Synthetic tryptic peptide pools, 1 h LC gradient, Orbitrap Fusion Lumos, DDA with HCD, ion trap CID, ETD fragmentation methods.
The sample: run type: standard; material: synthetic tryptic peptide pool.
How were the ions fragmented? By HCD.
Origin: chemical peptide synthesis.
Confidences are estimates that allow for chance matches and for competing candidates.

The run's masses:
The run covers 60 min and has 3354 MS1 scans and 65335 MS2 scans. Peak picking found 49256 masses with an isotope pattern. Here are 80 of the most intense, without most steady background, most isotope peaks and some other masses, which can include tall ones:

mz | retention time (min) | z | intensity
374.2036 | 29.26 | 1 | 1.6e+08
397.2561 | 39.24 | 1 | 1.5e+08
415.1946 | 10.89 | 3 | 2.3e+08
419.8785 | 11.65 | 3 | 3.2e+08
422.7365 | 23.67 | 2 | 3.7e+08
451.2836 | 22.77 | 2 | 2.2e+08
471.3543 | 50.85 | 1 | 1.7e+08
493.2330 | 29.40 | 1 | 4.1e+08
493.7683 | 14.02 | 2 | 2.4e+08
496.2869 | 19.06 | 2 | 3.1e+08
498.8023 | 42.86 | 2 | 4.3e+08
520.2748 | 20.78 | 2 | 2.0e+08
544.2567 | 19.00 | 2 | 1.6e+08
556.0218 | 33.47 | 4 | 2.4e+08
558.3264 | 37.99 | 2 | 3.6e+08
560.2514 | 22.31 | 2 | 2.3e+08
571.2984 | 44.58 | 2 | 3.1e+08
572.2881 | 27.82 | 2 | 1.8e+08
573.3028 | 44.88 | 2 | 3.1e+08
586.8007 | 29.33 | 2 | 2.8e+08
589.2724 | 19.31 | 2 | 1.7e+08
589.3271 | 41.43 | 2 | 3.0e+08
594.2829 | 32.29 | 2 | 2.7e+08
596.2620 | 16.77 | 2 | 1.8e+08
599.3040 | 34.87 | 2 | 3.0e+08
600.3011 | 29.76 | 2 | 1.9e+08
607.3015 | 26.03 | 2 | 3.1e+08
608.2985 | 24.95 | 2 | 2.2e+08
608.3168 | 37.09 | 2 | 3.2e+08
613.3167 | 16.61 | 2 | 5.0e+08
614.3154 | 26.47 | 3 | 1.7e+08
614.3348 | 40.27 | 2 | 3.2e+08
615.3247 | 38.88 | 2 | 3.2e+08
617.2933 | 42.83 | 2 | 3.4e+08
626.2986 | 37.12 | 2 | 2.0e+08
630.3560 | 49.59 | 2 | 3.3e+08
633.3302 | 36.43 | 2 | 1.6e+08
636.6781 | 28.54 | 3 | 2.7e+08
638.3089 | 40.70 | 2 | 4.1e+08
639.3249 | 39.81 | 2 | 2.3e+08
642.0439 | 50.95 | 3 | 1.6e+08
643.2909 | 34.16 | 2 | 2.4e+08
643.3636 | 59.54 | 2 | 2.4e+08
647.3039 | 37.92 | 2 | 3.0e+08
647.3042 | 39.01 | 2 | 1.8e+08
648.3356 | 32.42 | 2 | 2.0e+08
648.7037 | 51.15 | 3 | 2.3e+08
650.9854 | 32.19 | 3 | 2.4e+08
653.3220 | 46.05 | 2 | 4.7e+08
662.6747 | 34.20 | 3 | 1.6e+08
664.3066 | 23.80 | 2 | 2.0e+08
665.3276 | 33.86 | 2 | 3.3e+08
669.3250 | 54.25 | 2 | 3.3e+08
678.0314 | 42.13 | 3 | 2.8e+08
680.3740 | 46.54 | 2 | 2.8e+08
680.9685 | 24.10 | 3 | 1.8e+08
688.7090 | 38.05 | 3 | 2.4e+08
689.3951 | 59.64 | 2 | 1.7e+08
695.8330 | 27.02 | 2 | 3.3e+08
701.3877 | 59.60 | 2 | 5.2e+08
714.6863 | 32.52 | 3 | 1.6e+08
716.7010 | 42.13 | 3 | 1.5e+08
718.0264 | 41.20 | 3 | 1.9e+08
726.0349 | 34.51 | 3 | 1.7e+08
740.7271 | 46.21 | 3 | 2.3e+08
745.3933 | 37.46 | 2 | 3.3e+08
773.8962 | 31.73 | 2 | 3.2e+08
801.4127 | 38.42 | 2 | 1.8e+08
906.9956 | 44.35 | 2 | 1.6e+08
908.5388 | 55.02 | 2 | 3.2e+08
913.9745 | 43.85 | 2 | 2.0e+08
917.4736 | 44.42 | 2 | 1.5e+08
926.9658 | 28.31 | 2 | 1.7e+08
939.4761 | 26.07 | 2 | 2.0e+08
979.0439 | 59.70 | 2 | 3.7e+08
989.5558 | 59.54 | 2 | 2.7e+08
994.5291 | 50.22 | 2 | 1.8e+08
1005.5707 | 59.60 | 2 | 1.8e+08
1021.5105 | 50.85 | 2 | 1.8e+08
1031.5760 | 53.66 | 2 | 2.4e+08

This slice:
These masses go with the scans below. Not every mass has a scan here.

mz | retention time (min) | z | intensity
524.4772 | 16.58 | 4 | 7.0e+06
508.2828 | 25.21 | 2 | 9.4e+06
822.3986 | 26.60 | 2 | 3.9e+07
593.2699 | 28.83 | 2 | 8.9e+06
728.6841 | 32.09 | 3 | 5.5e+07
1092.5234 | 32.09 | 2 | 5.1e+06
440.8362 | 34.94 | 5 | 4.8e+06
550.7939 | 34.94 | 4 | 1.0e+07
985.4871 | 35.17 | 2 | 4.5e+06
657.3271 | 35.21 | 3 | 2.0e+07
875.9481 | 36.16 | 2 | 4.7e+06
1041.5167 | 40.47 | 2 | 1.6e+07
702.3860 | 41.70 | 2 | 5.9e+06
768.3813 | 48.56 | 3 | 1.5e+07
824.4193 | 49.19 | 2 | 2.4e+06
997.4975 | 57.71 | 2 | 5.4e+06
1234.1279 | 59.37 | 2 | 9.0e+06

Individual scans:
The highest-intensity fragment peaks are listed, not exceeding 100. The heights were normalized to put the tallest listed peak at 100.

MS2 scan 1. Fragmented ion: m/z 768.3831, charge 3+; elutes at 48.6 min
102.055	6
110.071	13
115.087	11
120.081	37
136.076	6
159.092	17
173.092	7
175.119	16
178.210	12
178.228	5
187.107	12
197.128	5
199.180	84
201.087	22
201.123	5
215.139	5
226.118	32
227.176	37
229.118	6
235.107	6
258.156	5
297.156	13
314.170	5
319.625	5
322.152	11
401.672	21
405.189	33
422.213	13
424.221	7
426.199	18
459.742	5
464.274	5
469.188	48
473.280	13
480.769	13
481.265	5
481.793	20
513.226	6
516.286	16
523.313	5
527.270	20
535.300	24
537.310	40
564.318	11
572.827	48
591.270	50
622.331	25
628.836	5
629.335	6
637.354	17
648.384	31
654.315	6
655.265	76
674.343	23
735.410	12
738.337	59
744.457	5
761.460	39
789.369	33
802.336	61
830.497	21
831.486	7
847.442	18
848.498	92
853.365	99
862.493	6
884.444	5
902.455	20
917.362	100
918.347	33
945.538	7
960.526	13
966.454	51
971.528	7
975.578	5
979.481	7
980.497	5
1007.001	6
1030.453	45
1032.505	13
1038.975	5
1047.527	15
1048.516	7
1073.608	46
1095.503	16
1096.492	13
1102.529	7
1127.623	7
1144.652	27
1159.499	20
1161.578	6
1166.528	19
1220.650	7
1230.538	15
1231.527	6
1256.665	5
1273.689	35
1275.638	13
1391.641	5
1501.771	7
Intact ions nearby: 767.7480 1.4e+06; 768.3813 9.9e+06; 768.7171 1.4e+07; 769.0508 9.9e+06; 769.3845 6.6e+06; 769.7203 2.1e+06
Explained peaks:
- 175.119: y1
- 322.152: y2
- 469.188: y3
- 655.265: y4
- 802.336: y5
- 401.672: y5 2+
- 917.362: y6
- 1030.453: y7
- 1159.499: y8
- 1230.538: y9
- 1038.975: y17 2+
- 1095.503: y18 2+
- 227.176: b2
- 648.384: b6
- 761.460: b7
- 848.498: b8
- 945.538: b9
- 473.280: b9 2+
- 1073.608: b10
- 537.310: b10 2+
- 1144.652: b11
- 572.827: b11 2+
- 1273.689: b12
- 637.354: b12 2+
- 1501.771: b14
- 258.156: y2-CH4SO
- 405.189: y3-CH4SO
- 591.270: y4-CH4SO
- 319.625: y4-NH3 2+
- 738.337: y5-CH4SO
- 853.365: y6-CH4SO
- 966.454: y7-CH4SO
- 1166.528: y9-CH4SO
- 1391.641: y11-CH4SO
- 744.457: b7-NH3
- 830.497: b8-H2O
- 831.486: b8-NH3
- 464.274: b9-H2O 2+
- 1127.623: b11-NH3
- 564.318: b11-NH3 2+
- 1256.665: b12-NH3
- 628.836: b12-NH3 2+
- 199.180: a2
- 173.092: internal AE-CO
- 201.087: internal AE
- 201.123: internal LS
- 226.118: internal PQ
- 229.118: internal LD
- 297.156: internal PQA
- 314.170: internal AEL
- 422.213: internal NGLH
- 426.199: internal PQAE
- 654.315: internal PQAELD
- 102.055: immonium E
- 110.071: immonium H
- 120.081: immonium F
- 159.092: immonium W
- 629.335: b12-NH3 2+ isotope
- 1231.527: y9 isotope
Rank 1: LLNGLHLSPQAELDFWM(ox)M(ox)R - firm

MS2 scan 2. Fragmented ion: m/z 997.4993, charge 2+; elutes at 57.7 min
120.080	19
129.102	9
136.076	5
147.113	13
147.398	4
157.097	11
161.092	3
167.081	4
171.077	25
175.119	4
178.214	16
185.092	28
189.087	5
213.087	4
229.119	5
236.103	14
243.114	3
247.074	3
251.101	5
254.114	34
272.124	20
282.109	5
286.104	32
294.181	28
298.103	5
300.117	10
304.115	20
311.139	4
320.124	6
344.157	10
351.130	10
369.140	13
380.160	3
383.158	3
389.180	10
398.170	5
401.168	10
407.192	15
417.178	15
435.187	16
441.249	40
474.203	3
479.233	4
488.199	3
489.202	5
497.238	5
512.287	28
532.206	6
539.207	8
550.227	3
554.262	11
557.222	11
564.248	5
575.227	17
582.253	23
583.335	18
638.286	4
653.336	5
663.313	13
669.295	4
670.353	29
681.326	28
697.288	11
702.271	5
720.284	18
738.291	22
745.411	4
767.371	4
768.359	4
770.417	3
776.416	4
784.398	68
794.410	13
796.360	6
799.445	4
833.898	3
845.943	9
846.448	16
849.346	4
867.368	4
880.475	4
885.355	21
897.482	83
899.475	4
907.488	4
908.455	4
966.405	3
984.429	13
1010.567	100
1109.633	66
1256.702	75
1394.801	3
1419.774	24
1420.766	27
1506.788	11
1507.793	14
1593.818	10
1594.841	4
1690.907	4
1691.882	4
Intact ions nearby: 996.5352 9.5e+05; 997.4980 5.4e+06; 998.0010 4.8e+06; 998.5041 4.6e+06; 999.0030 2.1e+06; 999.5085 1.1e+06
Explained peaks:
- 147.113: y1
- 294.181: y2
- 441.249: y3
- 512.287: y4
- 670.353: y6
- 784.398: y7
- 897.482: y8
- 1010.567: y9
- 1109.633: y10
- 1256.702: y11
- 1419.774: y12
- 1506.788: y13
- 1593.818: y14
- 401.168: b4
- 488.199: b5
- 575.227: b6
- 738.291: b7
- 885.355: b8
- 984.429: b9
- 129.102: y1-H2O
- 653.336: y6-NH3
- 767.371: y7-NH3
- 383.158: b4-H2O
- 557.222: b6-H2O
- 720.284: b7-H2O
- 966.405: b9-H2O
- 189.087: a2
- 157.097: internal PS-CO
- 167.081: internal PS-H2O
- 185.092: internal PS
- 213.087: internal DP
- 251.101: internal SY
- 254.114: internal PSS-H2O
- 272.124: internal PSS
- 282.109: internal DPS-H2O
- 300.117: internal DPS
- 311.139: internal YF
- 344.157: internal NSAA
- 380.160: internal SYF-H2O
- 398.170: internal SYF
- 497.238: internal SYFV
- 669.295: internal PSSSYF
- 120.080: immonium F
- 136.076: immonium Y
- 1420.766: y12 isotope
- 1507.793: y13 isotope
- 1594.841: y14 isotope
Rank 1: TDPSSSYFVILNSAAFFK - fair; or TDSPSSYFVILNSAAFFK - speculative
Two adjacent residues could be the other way round.

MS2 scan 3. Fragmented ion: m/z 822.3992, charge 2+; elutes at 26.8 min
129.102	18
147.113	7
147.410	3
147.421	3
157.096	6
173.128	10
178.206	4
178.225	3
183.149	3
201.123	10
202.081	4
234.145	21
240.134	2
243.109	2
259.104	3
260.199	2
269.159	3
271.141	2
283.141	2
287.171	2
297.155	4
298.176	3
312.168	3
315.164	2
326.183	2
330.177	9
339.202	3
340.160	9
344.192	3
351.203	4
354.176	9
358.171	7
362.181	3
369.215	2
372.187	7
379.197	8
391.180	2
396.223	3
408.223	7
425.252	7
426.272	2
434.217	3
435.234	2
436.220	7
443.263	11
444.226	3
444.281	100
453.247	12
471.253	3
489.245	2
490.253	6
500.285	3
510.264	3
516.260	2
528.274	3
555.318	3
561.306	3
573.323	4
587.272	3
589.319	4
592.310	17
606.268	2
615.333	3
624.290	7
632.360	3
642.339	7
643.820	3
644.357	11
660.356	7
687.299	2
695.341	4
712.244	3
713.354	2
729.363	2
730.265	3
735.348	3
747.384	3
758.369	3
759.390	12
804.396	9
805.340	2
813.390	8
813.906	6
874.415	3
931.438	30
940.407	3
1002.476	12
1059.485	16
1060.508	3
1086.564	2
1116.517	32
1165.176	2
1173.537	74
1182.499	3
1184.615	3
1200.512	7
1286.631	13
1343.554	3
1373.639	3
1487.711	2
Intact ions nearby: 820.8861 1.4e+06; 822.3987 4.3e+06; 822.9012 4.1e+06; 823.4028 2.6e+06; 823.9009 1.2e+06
Explained peaks:
- 147.113: y1
- 234.145: y2
- 444.281: y4
- 573.323: y5
- 644.357: y6
- 759.390: y7
- 874.415: y8
- 931.438: y9
- 1002.476: y10
- 1059.485: y11
- 1116.517: y12
- 1173.537: y13
- 587.272: y13 2+
- 1286.631: y14
- 643.820: y14 2+
- 1373.639: y15
- 1487.711: y17
- 157.096: b2
- 271.141: b4
- 358.171: b5
- 471.253: b6
- 528.274: b7
- 713.354: b10
- 1200.512: b15
- 426.272: y4-H2O
- 555.318: y5-H2O
- 735.348: y17-H2O 2+
- 340.160: b5-H2O
- 453.247: b6-H2O
- 510.264: b7-H2O
- 695.341: b10-H2O
- 1182.499: b15-H2O
- 129.102: a2
- 330.177: a5
- 443.263: a6
- 500.285: a7
- 813.390: parent-H2O 2+
- 173.128: internal SL-CO
- 201.123: internal SL
- 202.081: internal GGS
- 243.109: internal GGGA
- 298.176: internal PLS
- 315.164: internal GGSL
Rank 1: GVGGSLGGGAGDDAEPLSK - firm

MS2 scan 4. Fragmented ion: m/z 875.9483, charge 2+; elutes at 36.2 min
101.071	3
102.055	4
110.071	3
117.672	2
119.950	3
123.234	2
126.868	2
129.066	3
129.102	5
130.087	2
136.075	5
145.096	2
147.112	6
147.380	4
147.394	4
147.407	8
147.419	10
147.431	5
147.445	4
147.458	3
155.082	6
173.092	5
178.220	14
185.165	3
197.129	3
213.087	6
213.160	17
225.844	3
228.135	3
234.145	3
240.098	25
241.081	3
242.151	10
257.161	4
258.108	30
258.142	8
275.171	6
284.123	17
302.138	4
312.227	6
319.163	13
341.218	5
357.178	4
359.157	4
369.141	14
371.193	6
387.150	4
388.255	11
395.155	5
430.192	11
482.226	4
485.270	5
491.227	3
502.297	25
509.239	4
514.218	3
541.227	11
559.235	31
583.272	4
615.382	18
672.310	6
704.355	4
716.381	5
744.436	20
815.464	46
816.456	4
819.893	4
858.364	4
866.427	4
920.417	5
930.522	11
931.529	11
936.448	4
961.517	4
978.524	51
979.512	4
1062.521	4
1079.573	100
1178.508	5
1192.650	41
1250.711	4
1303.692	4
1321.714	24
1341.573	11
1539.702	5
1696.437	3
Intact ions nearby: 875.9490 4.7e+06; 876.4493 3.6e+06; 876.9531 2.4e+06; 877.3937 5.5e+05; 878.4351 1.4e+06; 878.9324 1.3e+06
Explained peaks:
- 147.112: y1
- 275.171: y2
- 388.255: y3
- 502.297: y4
- 615.382: y5
- 815.464: y7
- 978.524: y8
- 1079.573: y9
- 1192.650: y10
- 173.092: b2
- 430.192: b4
- 559.235: b5
- 129.102: y1-H2O
- 130.087: y1-NH3
- 257.161: y2-H2O
- 258.142: y2-NH3
- 485.270: y4-NH3
- 1303.692: y11-H2O
- 716.381: y12-H2O 2+
- 155.082: b2-H2O
- 284.123: b3-H2O
- 541.227: b5-H2O
- 145.096: a2
- 228.135: internal LN
- 240.098: internal EQ-H2O
- 242.151: internal LQ
- 258.108: internal EQ
- 341.218: internal LNL
- 357.178: internal ELN
- 359.157: internal TEQ
- 369.141: internal EQE-H2O
- 371.193: internal QEI
- 387.150: internal EQE
- 101.071: immonium Q
- 102.055: immonium E
- 136.075: immonium Y
- 816.456: y7 isotope
- 979.512: y8 isotope
Rank 1: ATEQEITYAELNLQK - firm

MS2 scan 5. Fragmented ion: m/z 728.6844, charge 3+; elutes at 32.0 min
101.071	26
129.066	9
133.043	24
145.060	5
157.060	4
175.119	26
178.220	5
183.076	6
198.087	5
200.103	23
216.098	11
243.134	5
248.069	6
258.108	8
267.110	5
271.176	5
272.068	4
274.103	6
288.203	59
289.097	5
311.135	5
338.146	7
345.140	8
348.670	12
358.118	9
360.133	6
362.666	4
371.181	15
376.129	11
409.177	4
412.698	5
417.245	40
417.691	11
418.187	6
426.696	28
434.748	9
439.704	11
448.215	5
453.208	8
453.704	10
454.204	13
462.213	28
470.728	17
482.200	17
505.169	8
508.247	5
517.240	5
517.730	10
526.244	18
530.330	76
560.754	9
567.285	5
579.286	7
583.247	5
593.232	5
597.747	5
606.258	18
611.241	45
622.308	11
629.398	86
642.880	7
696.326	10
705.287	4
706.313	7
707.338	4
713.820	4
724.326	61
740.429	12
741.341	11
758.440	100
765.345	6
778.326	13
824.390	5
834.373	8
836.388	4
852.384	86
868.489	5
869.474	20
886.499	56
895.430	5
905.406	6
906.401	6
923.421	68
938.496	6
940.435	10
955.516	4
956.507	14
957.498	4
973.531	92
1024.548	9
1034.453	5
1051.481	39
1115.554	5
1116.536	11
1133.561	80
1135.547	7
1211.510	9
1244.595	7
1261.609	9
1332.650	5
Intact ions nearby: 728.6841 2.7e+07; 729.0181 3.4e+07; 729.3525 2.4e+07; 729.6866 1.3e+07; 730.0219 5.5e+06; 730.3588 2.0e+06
Explained peaks:
- 175.119: y1
- 288.203: y2
- 417.245: y3
- 530.330: y4
- 629.398: y5
- 758.440: y6
- 886.499: y7
- 973.531: y8
- 1133.561: y9
- 567.285: y9 2+
- 1261.609: y10
- 1332.650: y11
- 145.060: b2
- 274.103: b3
- 345.140: b4
- 482.200: b5
- 611.241: b6
- 724.326: b7
- 362.666: b7 2+
- 852.384: b8
- 426.696: b8 2+
- 923.421: b9
- 462.213: b9 2+
- 1051.481: b10
- 526.244: b10 2+
- 1211.510: b11
- 606.258: b11 2+
- 778.326: b14 2+
- 271.176: y2-NH3
- 740.429: y6-H2O
- 868.489: y7-H2O
- 869.474: y7-NH3
- 434.748: y7-H2O 2+
- 955.516: y8-H2O
- 956.507: y8-NH3
- 1115.554: y9-H2O
- 1116.536: y9-NH3
- 1244.595: y10-NH3
- 622.308: y10-H2O 2+
- 593.232: b6-H2O
- 706.313: b7-H2O
- 834.373: b8-H2O
- 417.691: b8-H2O 2+
- 418.187: b8-NH3 2+
- 905.406: b9-H2O
- 906.401: b9-NH3
- 453.208: b9-H2O 2+
- 453.704: b9-NH3 2+
- 1034.453: b10-NH3
- 517.240: b10-H2O 2+
- 517.730: b10-NH3 2+
- 597.747: b11-NH3 2+
- 705.287: b13-NH3 2+
- 454.204: a5
- 583.247: a6
- 696.326: a7
- 824.390: a8
- 895.430: a9
- 198.087: internal SQ-H2O
- 200.103: internal QA
- 216.098: internal SQ
- 243.134: internal EL
- 248.069: internal C(cam)S
- 258.108: internal QE
- 267.110: internal HE
- 289.097: internal QC(cam)
- 338.146: internal EAH
- 358.118: internal QC(cam)S-H2O
- 360.133: internal AQC(cam)
- 376.129: internal QC(cam)S
- 505.169: internal C(cam)SQE
- 508.247: internal HELQ
- 101.071: immonium Q
- 133.043: immonium C(cam)
- 957.498: y8-NH3 isotope
Rank 1: SGEAHELQAQC(cam)SQEVLELR - firm

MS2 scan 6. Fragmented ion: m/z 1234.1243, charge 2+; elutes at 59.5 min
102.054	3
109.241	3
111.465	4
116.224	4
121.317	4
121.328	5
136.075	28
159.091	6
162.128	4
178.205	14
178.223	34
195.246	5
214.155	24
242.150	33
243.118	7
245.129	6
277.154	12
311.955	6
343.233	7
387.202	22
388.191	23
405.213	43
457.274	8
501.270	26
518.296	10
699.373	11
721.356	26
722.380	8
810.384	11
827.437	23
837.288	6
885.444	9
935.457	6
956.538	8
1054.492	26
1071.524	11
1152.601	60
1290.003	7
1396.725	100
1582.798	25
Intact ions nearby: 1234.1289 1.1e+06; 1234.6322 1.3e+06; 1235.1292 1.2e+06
Explained peaks:
- 343.233: y3
- 457.274: y4
- 699.373: y6
- 827.437: y7
- 1152.601: y10
- 1396.725: y12
- 1582.798: y13
- 242.150: b2
- 405.213: b3
- 518.296: b4
- 885.444: b7
- 1071.524: b8
- 387.202: b3-H2O
- 388.191: b3-NH3
- 501.270: b4-NH3
- 721.356: b6-NH3
- 1054.492: b8-NH3
- 214.155: a2
- 245.129: internal PF
- 277.154: internal IY
- 136.075: immonium Y
- 159.091: immonium W
Rank 1: QIYLYGFWPFPLDQNQNPVK - firm

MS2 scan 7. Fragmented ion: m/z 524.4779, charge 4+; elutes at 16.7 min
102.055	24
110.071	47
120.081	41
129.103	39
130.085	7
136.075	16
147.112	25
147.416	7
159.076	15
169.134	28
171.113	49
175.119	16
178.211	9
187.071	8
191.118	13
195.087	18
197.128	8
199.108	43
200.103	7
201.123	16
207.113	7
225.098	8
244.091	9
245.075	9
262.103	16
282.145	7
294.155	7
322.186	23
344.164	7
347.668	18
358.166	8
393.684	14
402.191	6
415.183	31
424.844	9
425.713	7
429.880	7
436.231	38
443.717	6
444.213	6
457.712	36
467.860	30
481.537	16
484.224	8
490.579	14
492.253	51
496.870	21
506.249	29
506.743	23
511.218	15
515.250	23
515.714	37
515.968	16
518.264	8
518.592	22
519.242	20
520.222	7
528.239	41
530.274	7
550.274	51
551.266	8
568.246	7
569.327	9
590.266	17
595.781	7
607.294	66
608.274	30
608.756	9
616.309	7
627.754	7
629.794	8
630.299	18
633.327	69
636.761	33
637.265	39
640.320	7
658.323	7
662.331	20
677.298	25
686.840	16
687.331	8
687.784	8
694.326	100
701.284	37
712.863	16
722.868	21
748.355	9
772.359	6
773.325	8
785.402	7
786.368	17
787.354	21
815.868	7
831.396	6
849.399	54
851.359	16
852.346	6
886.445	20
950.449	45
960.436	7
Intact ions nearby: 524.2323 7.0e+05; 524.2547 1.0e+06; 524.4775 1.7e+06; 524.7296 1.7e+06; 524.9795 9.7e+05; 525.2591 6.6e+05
Explained peaks:
- 175.119: y1
- 322.186: y2
- 436.231: y3
- 550.274: y4
- 607.294: y5
- 694.326: y6
- 347.668: y6 2+
- 195.087: b2
- 294.155: b3
- 640.320: b6
- 528.239: b9 2+
- 636.761: b11 2+
- 424.844: b11 3+
- 701.284: b12 2+
- 467.860: b12 3+
- 496.870: b13 3+
- 590.266: y5-NH3
- 677.298: y6-NH3
- 627.754: b11-H2O 2+
- 520.222: parent-NH3 4+
- 102.055: immonium E
- 110.071: immonium H
- 120.081: immonium F
- 136.075: immonium Y
- 637.265: b11 2+ isotope
Rank 1: HGVSMKHYDC(cam)GESGNNFR - firm

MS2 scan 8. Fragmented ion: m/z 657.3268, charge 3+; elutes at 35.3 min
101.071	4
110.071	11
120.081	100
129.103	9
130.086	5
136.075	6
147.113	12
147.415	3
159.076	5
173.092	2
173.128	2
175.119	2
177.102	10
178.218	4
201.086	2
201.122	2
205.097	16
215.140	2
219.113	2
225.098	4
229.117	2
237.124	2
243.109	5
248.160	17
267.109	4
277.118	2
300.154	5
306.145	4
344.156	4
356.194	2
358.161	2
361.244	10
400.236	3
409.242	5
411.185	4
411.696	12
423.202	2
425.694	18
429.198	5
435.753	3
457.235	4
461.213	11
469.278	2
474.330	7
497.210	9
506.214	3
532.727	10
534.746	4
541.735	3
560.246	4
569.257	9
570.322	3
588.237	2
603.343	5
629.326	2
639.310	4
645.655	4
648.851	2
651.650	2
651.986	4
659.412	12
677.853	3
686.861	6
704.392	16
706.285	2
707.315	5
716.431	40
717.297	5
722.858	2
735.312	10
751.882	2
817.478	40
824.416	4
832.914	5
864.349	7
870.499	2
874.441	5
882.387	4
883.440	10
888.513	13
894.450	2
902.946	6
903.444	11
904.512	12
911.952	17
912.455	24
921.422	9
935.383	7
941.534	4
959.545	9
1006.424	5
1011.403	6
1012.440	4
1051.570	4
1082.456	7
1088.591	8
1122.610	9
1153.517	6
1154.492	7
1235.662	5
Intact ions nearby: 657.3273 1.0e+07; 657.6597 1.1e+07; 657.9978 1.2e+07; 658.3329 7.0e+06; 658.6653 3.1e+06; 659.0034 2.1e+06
Explained peaks:
- 147.113: y1
- 248.160: y2
- 361.244: y3
- 474.330: y4
- 659.412: y6
- 716.431: y7
- 817.478: y8
- 409.242: y8 2+
- 888.513: y9
- 959.545: y10
- 1088.591: y11
- 1235.662: y12
- 686.861: y13 2+
- 832.914: y15 2+
- 883.440: y16 2+
- 911.952: y17 2+
- 205.097: b2
- 306.145: b3
- 735.312: b6
- 882.387: b7
- 506.214: b8 2+
- 1082.456: b9
- 541.735: b9 2+
- 129.103: y1-H2O
- 130.086: y1-NH3
- 400.236: y8-H2O 2+
- 870.499: y9-H2O
- 435.753: y9-H2O 2+
- 941.534: y10-H2O
- 677.853: y13-H2O 2+
- 874.441: y16-H2O 2+
- 902.946: y17-H2O 2+
- 717.297: b6-H2O
- 497.210: b8-H2O 2+
- 532.727: b9-H2O 2+
- 177.102: a2
- 707.315: a6
- 651.650: parent-NH3 3+
- 159.076: internal GT
- 173.092: internal AT
- 201.086: internal EA
- 215.140: internal LT
- 243.109: internal GGQ
- 267.109: internal EH
- 277.118: internal FE
- 344.156: internal TGGQ
- 356.194: internal GGQL
- 101.071: immonium Q
- 110.071: immonium H
- 120.081: immonium F
- 136.075: immonium Y
- 651.986: parent-NH3 3+ isotope
- 903.444: y17-H2O 2+ isotope
- 912.455: y17 2+ isotope
Rank 1: FGTYEHFEAATGGQLLTK - firm

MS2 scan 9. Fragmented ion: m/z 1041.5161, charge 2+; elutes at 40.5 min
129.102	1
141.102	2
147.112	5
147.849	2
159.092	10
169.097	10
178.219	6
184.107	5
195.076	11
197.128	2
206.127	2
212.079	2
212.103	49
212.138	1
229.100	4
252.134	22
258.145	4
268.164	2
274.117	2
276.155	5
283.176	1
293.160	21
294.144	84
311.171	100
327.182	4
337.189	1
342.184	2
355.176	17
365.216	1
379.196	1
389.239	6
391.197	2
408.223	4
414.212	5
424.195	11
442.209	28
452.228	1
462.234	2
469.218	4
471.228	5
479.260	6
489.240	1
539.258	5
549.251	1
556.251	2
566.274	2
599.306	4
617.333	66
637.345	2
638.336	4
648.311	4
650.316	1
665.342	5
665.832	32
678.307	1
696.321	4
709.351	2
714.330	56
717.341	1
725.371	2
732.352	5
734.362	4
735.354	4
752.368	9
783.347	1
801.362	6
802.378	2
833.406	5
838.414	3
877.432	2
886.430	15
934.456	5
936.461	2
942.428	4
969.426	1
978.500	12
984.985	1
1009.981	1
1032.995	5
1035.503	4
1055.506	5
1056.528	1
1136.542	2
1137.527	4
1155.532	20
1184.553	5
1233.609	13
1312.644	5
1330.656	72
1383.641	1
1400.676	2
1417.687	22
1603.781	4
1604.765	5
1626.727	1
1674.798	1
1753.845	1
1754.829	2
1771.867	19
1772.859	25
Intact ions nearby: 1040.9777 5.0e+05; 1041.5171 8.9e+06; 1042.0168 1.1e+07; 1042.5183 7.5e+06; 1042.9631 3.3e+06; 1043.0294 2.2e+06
Explained peaks:
- 147.112: y1
- 276.155: y2
- 389.239: y3
- 617.333: y5
- 732.352: y6
- 833.406: y7
- 934.456: y8
- 1035.503: y9
- 1136.542: y10
- 1233.609: y11
- 1330.656: y12
- 665.832: y12 2+
- 1417.687: y13
- 709.351: y13 2+
- 1603.781: y14
- 802.378: y14 2+
- 1674.798: y15
- 1771.867: y16
- 886.430: y16 2+
- 212.103: b2
- 311.171: b3
- 408.223: b4
- 479.260: b5
- 665.342: b6
- 752.368: b7
- 129.102: y1-H2O
- 258.145: y2-H2O
- 1312.644: y12-H2O
- 1753.845: y16-H2O
- 1754.829: y16-NH3
- 877.432: y16-H2O 2+
- 195.076: b2-NH3
- 293.160: b3-H2O
- 294.144: b3-NH3
- 391.197: b4-NH3
- 462.234: b5-NH3
- 648.311: b6-NH3
- 734.362: b7-H2O
- 184.107: a2
- 283.176: a3
- 637.345: a6
- 1032.995: parent-NH3 2+
- 141.102: internal PA-CO
- 169.097: internal PA
- 197.128: internal PV
- 229.100: internal PM
- 268.164: internal VPA
- 274.117: internal WS
- 342.184: internal PML
- 355.176: internal PAW
- 365.216: internal PVPA
- 442.209: internal PAWS
- 471.228: internal PMLE
- 539.258: internal PAWSP
- 599.306: internal PPTTTT
- 638.336: internal PVPAWS
- 159.092: immonium W
- 1604.765: y14 isotope
- 1772.859: y16 isotope
Rank 1: NPVPAWSPPTTTTDPMLEK - firm

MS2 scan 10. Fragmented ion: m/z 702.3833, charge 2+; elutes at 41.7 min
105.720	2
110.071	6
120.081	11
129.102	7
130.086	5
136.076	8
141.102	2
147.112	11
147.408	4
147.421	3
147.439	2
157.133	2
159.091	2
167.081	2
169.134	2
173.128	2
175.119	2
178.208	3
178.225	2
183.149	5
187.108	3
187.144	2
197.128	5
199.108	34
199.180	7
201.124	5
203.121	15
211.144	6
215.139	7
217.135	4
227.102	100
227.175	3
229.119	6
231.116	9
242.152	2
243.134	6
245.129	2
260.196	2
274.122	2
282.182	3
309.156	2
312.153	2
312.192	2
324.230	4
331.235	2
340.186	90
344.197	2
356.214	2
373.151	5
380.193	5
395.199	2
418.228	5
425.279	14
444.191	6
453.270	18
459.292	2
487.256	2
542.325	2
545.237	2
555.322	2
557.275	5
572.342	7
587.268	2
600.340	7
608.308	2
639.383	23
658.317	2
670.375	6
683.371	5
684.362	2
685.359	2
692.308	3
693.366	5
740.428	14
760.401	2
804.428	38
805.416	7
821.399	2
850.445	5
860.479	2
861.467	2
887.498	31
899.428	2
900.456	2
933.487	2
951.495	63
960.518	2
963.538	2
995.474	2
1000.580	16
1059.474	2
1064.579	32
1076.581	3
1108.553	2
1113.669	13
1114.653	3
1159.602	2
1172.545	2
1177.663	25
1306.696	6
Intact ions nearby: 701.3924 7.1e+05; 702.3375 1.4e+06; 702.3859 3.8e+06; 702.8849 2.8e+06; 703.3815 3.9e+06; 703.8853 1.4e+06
Explained peaks:
- 147.112: y1
- 260.196: y2
- 331.235: y3
- 459.292: y4
- 804.428: y7
- 951.495: y8
- 1064.579: y9
- 1177.663: y10
- 1306.696: y11
- 227.102: b2
- 340.186: b3
- 453.270: b4
- 600.340: b5
- 129.102: y1-H2O
- 130.086: y1-NH3
- 542.325: y5-CH4SO
- 639.383: y6-CH4SO
- 740.428: y7-CH4SO
- 887.498: y8-CH4SO
- 933.487: y8-H2O
- 1000.580: y9-CH4SO
- 1113.669: y10-CH4SO
- 683.371: b6-H2O
- 199.108: a2
- 312.192: a3
- 425.279: a4
- 572.342: a5
- 670.375: parent-CH4SO 2+
- 199.180: internal LL-CO
- 215.139: internal EL-CO
- 227.175: internal LL
- 243.134: internal EL
- 356.214: internal ELL
- 373.151: internal PM(ox)Q
- 444.191: internal PM(ox)QA
- 557.275: internal PM(ox)QAI
- 120.081: immonium F
Rank 1: PELLFTPM(ox)QAIK - firm

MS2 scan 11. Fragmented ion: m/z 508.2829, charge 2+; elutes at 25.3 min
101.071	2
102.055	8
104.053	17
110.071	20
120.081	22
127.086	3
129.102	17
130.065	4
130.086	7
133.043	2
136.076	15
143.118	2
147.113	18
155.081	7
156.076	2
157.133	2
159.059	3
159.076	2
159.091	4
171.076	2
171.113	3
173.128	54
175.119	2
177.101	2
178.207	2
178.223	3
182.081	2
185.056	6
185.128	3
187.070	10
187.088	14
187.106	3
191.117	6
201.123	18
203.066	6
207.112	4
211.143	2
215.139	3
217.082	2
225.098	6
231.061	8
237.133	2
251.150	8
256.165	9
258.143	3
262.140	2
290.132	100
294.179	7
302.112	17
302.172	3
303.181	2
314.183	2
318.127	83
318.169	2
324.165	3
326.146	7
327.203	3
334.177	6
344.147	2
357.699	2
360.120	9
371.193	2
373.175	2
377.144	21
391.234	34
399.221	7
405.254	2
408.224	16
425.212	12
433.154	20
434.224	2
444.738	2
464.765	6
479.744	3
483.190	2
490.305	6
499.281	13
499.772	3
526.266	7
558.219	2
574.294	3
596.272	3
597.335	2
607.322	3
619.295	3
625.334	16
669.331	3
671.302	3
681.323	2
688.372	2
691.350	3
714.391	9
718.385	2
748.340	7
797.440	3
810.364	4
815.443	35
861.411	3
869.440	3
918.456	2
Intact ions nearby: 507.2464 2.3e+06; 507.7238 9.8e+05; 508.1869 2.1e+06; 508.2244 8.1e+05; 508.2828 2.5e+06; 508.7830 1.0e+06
Explained peaks:
- 147.113: y1
- 294.179: y2
- 391.234: y3
- 490.305: y4
- 314.183: y5 2+
- 714.391: y6
- 357.699: y6 2+
- 815.443: y7
- 408.224: y7 2+
- 464.765: y8 2+
- 201.123: b2
- 302.172: b3
- 526.266: b5
- 625.334: b6
- 869.440: b8
- 129.102: y1-H2O
- 130.086: y1-NH3
- 399.221: y7-H2O 2+
- 371.193: b4-H2O
- 607.322: b6-H2O
- 173.128: a2
- 597.335: a6
- 499.281: parent-H2O 2+
- 499.772: parent-NH3 2+
- 324.165: internal SHV
- 326.146: internal TSH
- 425.212: internal TSHV
- 110.071: immonium H
- 120.081: immonium F
Rank 1: SLTSHVPFK - firm

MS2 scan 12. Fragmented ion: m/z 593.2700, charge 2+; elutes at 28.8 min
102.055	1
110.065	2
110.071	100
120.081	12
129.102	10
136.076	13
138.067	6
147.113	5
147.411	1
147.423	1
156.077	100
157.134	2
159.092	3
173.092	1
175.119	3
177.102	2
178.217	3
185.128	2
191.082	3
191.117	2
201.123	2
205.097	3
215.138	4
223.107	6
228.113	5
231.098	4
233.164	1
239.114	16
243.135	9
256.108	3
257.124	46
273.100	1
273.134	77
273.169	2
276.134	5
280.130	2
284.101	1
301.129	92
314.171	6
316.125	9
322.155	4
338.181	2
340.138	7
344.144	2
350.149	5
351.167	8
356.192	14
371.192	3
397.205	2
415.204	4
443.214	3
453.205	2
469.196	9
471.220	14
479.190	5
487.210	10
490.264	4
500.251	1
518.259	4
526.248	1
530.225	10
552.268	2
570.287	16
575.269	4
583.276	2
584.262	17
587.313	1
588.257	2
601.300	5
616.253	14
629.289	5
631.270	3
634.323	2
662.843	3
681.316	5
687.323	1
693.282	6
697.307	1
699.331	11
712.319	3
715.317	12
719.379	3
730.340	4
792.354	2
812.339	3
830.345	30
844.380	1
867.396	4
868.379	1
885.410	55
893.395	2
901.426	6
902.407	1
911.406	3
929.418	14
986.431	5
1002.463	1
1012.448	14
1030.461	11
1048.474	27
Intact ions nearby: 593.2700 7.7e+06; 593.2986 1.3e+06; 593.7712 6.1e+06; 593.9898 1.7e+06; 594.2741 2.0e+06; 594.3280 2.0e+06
Explained peaks:
- 156.077: y1
- 257.124: y2
- 356.192: y3
- 471.220: y4
- 570.287: y5
- 699.331: y6
- 885.410: y7
- 1048.474: y8
- 301.129: b2
- 487.210: b3
- 616.253: b4
- 715.317: b5
- 830.345: b6
- 929.418: b7
- 1030.461: b8
- 138.067: y1-H2O
- 239.114: y2-H2O
- 338.181: y3-H2O
- 453.205: y4-H2O
- 681.316: y6-H2O
- 867.396: y7-H2O
- 469.196: b3-H2O
- 697.307: b5-H2O
- 812.339: b6-H2O
- 911.406: b7-H2O
- 1012.448: b8-H2O
- 273.134: a2
- 588.257: a4
- 687.323: a5
- 901.426: a7
- 1002.463: a8
- 584.262: parent-H2O 2+
- 201.123: internal VT
- 314.171: internal VDV
- 316.125: internal WE
- 322.155: internal YW-CO
- 344.144: internal EVD
- 350.149: internal YW
- 415.204: internal WEV
- 443.214: internal EVDV
- 479.190: internal YWE
- 530.225: internal WEVD
- 102.055: immonium E
- 110.071: immonium H
- 136.076: immonium Y
- 159.092: immonium W
Rank 1: HYWEVDVTH - firm

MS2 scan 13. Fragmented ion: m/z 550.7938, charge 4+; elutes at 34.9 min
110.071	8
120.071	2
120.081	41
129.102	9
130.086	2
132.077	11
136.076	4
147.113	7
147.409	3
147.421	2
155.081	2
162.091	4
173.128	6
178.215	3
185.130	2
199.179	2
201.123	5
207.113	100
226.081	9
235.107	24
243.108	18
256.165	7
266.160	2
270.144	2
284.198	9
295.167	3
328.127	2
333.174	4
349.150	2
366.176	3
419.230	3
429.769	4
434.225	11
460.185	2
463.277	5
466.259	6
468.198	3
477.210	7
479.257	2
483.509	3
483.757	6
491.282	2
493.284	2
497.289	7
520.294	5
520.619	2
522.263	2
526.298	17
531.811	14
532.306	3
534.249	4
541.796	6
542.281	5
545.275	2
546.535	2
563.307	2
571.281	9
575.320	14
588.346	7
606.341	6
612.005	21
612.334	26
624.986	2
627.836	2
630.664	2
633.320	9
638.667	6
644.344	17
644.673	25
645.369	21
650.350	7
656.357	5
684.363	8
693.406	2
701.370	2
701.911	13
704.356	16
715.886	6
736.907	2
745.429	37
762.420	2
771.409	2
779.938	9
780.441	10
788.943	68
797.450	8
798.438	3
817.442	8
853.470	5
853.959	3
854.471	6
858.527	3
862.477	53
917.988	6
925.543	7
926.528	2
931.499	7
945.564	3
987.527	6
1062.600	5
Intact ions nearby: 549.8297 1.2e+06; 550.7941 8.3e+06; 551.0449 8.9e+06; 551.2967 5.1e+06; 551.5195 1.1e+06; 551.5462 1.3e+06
Explained peaks:
- 147.113: y1
- 333.174: y3
- 434.225: y4
- 571.281: y5
- 684.363: y6
- 797.450: y7
- 925.543: y8
- 463.277: y8 2+
- 1062.600: y9
- 531.811: y9 2+
- 588.346: y10 2+
- 645.369: y11 2+
- 701.911: y12 2+
- 745.429: y13 2+
- 497.289: y13 3+
- 788.943: y14 2+
- 526.298: y14 3+
- 862.477: y15 2+
- 575.320: y15 3+
- 235.107: b2
- 349.150: b3
- 477.210: b4
- 129.102: y1-H2O
- 130.086: y1-NH3
- 693.406: y12-NH3 2+
- 736.907: y13-NH3 2+
- 779.938: y14-H2O 2+
- 853.470: y15-H2O 2+
- 853.959: y15-NH3 2+
- 917.988: y16-NH3 2+
- 460.185: b4-NH3
- 207.113: a2
- 546.535: parent-NH3 4+
- 173.128: internal SL-CO
- 201.123: internal SL
- 243.108: internal NQ
- 266.160: internal HK
- 493.284: internal NIHK
- 110.071: immonium H
- 120.081: immonium F
- 532.306: y9 2+ isotope
- 780.441: y14-H2O 2+ isotope
Rank 1: SFNQFSSLNIHKIIHTGEK - firm

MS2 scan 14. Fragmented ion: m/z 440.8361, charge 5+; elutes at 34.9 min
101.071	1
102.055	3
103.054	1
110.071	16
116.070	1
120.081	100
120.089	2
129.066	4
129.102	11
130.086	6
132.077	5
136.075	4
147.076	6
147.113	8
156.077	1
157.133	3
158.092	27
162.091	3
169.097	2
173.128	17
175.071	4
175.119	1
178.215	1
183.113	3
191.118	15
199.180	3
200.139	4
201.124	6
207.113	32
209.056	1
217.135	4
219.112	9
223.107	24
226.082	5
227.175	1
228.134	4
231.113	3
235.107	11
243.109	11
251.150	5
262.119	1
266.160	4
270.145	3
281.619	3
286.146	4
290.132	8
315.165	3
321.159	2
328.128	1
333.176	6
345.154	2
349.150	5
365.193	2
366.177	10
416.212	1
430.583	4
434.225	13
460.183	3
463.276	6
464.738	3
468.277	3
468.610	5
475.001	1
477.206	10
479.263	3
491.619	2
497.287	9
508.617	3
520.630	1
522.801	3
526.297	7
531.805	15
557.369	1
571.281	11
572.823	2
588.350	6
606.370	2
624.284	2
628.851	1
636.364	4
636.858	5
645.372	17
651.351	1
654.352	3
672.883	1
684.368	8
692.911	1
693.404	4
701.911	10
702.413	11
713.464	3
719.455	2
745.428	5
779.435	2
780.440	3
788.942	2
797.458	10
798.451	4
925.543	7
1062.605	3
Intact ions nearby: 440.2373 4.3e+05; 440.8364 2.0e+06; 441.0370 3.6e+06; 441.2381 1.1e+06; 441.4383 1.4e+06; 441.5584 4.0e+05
The same neutral mass as scan 13, in a different charge state and at about the same time. The peaks in common include that scan's y9 2+, y10 2+, y11 2+, y12 2+, y13 2+, y13 3+, y14 2+ and y14 3+.
Explained peaks:
- 147.113: y1
- 333.176: y3
- 434.225: y4
- 571.281: y5
- 286.146: y5 2+
- 684.368: y6
- 797.458: y7
- 925.543: y8
- 463.276: y8 2+
- 1062.605: y9
- 531.805: y9 2+
- 588.350: y10 2+
- 645.372: y11 2+
- 430.583: y11 3+
- 701.911: y12 2+
- 468.277: y12 3+
- 745.428: y13 2+
- 497.287: y13 3+
- 788.942: y14 2+
- 526.297: y14 3+
- 235.107: b2
- 349.150: b3
- 477.206: b4
- 624.284: b5
- 129.102: y1-H2O
- 130.086: y1-NH3
- 315.165: y3-H2O
- 416.212: y4-H2O
- 779.435: y7-H2O
- 522.801: y9-H2O 2+
- 636.364: y11-H2O 2+
- 636.858: y11-NH3 2+
- 692.911: y12-H2O 2+
- 693.404: y12-NH3 2+
- 460.183: b4-NH3
- 207.113: a2
- 321.159: a3
- 147.076: internal SS-CO
- 173.128: internal SL-CO
- 175.071: internal SS
- 183.113: internal SL-H2O
- 199.180: internal II-CO
- 200.139: internal LN-CO
- 201.124: internal SL
- 227.175: internal II
- 228.134: internal LN
- 243.109: internal NQ
- 251.150: internal IH
- 262.119: internal FN
- 266.160: internal HK
- 365.193: internal NIH
- 101.071: immonium Q
- 102.055: immonium E
- 110.071: immonium H
- 120.081: immonium F
- 468.610: y12 3+ isotope
- 702.413: y12 2+ isotope
- 798.451: y7 isotope
Rank 1: SFNQFSSLNIHKIIHTGEK - firm

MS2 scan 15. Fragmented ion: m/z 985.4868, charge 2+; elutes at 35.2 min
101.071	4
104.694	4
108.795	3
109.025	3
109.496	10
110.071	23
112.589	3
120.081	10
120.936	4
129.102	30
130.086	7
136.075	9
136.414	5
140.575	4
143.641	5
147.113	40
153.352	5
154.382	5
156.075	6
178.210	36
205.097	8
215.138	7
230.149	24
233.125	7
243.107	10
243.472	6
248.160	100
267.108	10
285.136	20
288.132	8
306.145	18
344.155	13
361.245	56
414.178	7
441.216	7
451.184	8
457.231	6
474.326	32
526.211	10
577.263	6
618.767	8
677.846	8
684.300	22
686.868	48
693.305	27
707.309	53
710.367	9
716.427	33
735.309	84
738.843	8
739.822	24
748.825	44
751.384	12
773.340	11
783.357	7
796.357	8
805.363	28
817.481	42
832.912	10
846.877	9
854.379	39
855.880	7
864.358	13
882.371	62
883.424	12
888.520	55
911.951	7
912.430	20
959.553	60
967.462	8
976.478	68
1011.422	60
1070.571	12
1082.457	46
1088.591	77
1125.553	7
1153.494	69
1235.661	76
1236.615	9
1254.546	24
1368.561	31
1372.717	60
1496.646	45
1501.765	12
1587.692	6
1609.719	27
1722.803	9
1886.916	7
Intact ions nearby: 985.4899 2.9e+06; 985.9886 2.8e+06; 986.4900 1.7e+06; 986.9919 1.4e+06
The same neutral mass as scan 8, in a different charge state and at about the same time. The peaks in common include that scan's y8, y9, y10, y11, y12, y13 2+, y15 2+ and y17 2+.
Explained peaks:
- 147.113: y1
- 248.160: y2
- 361.245: y3
- 474.326: y4
- 716.427: y7
- 817.481: y8
- 888.520: y9
- 959.553: y10
- 1088.591: y11
- 1235.661: y12
- 1372.717: y13
- 686.868: y13 2+
- 1501.765: y14
- 751.384: y14 2+
- 832.912: y15 2+
- 911.951: y17 2+
- 205.097: b2
- 306.145: b3
- 735.309: b6
- 882.371: b7
- 1011.422: b8
- 1082.457: b9
- 1153.494: b10
- 1254.546: b11
- 1496.646: b14
- 748.825: b14 2+
- 1609.719: b15
- 805.363: b15 2+
- 1722.803: b16
- 912.430: b17 2+
- 129.102: y1-H2O
- 130.086: y1-NH3
- 230.149: y2-H2O
- 1070.571: y11-H2O
- 288.132: b3-H2O
- 864.358: b7-H2O
- 618.767: b11-H2O 2+
- 739.822: b14-H2O 2+
- 796.357: b15-H2O 2+
- 707.309: a6
- 854.379: a7
- 976.478: parent-H2O 2+
- 215.138: internal LT
- 243.107: internal GGQ
- 267.108: internal EH
- 285.136: internal HF
- 344.155: internal TGGQ
- 414.178: internal EHF
- 451.184: internal GTYE
- 101.071: immonium Q
- 110.071: immonium H
- 120.081: immonium F
- 136.075: immonium Y
Rank 1: FGTYEHFEAATGGQLLTK - firm

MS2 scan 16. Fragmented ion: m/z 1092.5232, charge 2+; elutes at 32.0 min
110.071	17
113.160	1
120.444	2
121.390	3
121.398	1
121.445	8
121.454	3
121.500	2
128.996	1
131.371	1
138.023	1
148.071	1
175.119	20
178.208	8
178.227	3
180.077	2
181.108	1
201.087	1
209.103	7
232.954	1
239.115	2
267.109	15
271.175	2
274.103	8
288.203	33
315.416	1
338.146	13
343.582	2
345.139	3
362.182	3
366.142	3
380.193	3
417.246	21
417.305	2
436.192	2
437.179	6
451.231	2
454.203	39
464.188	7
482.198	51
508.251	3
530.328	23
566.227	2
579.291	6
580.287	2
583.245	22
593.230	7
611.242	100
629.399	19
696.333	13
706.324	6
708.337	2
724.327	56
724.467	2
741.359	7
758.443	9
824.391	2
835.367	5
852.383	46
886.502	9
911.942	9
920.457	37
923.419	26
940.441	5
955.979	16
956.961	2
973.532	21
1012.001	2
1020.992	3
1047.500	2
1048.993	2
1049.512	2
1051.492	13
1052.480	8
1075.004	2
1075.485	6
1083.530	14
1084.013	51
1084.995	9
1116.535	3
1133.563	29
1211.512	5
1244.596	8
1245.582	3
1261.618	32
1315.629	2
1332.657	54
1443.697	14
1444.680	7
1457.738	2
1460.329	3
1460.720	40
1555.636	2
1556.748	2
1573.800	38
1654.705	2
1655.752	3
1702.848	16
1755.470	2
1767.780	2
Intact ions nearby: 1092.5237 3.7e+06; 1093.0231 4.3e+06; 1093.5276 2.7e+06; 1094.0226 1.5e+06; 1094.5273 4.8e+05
The same neutral mass as scan 5, in a different charge state and at about the same time. The peaks in common include that scan's y4, y5, y6, y7, y8, y9, y10 and y11.
Explained peaks:
- 175.119: y1
- 288.203: y2
- 417.246: y3
- 530.328: y4
- 629.399: y5
- 758.443: y6
- 886.502: y7
- 973.532: y8
- 1133.563: y9
- 1261.618: y10
- 1332.657: y11
- 1460.720: y12
- 1573.800: y13
- 1702.848: y14
- 920.457: y15 2+
- 955.979: y16 2+
- 1048.993: y18 2+
- 274.103: b3
- 345.139: b4
- 482.198: b5
- 611.242: b6
- 724.327: b7
- 852.383: b8
- 923.419: b9
- 1051.492: b10
- 1211.512: b11
- 1555.636: b14
- 1654.705: b15
- 1767.780: b16
- 271.175: y2-NH3
- 1116.535: y9-NH3
- 1244.596: y10-NH3
- 1315.629: y11-NH3
- 1443.697: y12-NH3
- 911.942: y15-NH3 2+
- 464.188: b5-H2O
- 593.230: b6-H2O
- 706.324: b7-H2O
- 835.367: b8-NH3
- 454.203: a5
- 583.245: a6
- 696.333: a7
- 824.391: a8
- 1083.530: parent-H2O 2+
- 1084.013: parent-NH3 2+
- 181.108: internal AH-CO
- 201.087: internal EA
- 209.103: internal AH
- 239.115: internal HE-CO
- 267.109: internal HE
- 338.146: internal EAH
- 362.182: internal HEL-H2O
- 380.193: internal HEL
- 451.231: internal AHEL
- 508.251: internal HELQ
- 110.071: immonium H
- 1049.512: y18 2+ isotope
- 1052.480: b10 isotope
- 1245.582: y10-NH3 isotope
- 1444.680: y12-NH3 isotope
Rank 1: SGEAHELQAQC(cam)SQEVLELR - firm

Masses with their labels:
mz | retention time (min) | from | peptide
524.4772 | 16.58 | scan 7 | HGVSMKHYDC(cam)GESGNNFR
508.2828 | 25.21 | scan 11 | SLTSHVPFK
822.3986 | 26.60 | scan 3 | GVGGSLGGGAGDDAEPLSK
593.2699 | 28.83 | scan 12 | HYWEVDVTH
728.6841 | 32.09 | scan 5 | SGEAHELQAQC(cam)SQEVLELR
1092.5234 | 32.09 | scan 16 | SGEAHELQAQC(cam)SQEVLELR
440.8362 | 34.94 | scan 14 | SFNQFSSLNIHKIIHTGEK
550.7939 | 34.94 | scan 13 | SFNQFSSLNIHKIIHTGEK
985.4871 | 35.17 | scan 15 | FGTYEHFEAATGGQLLTK
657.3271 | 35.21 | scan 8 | FGTYEHFEAATGGQLLTK
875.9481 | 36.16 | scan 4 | ATEQEITYAELNLQK
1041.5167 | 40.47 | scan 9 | NPVPAWSPPTTTTDPMLEK
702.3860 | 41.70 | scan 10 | PELLFTPM(ox)QAIK
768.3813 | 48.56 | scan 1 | LLNGLHLSPQAELDFWM(ox)M(ox)R
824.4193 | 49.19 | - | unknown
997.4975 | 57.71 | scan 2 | TDPSSSYFVILNSAAFFK (uncertain)
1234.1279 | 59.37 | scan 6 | QIYLYGFWPFPLDQNQNPVK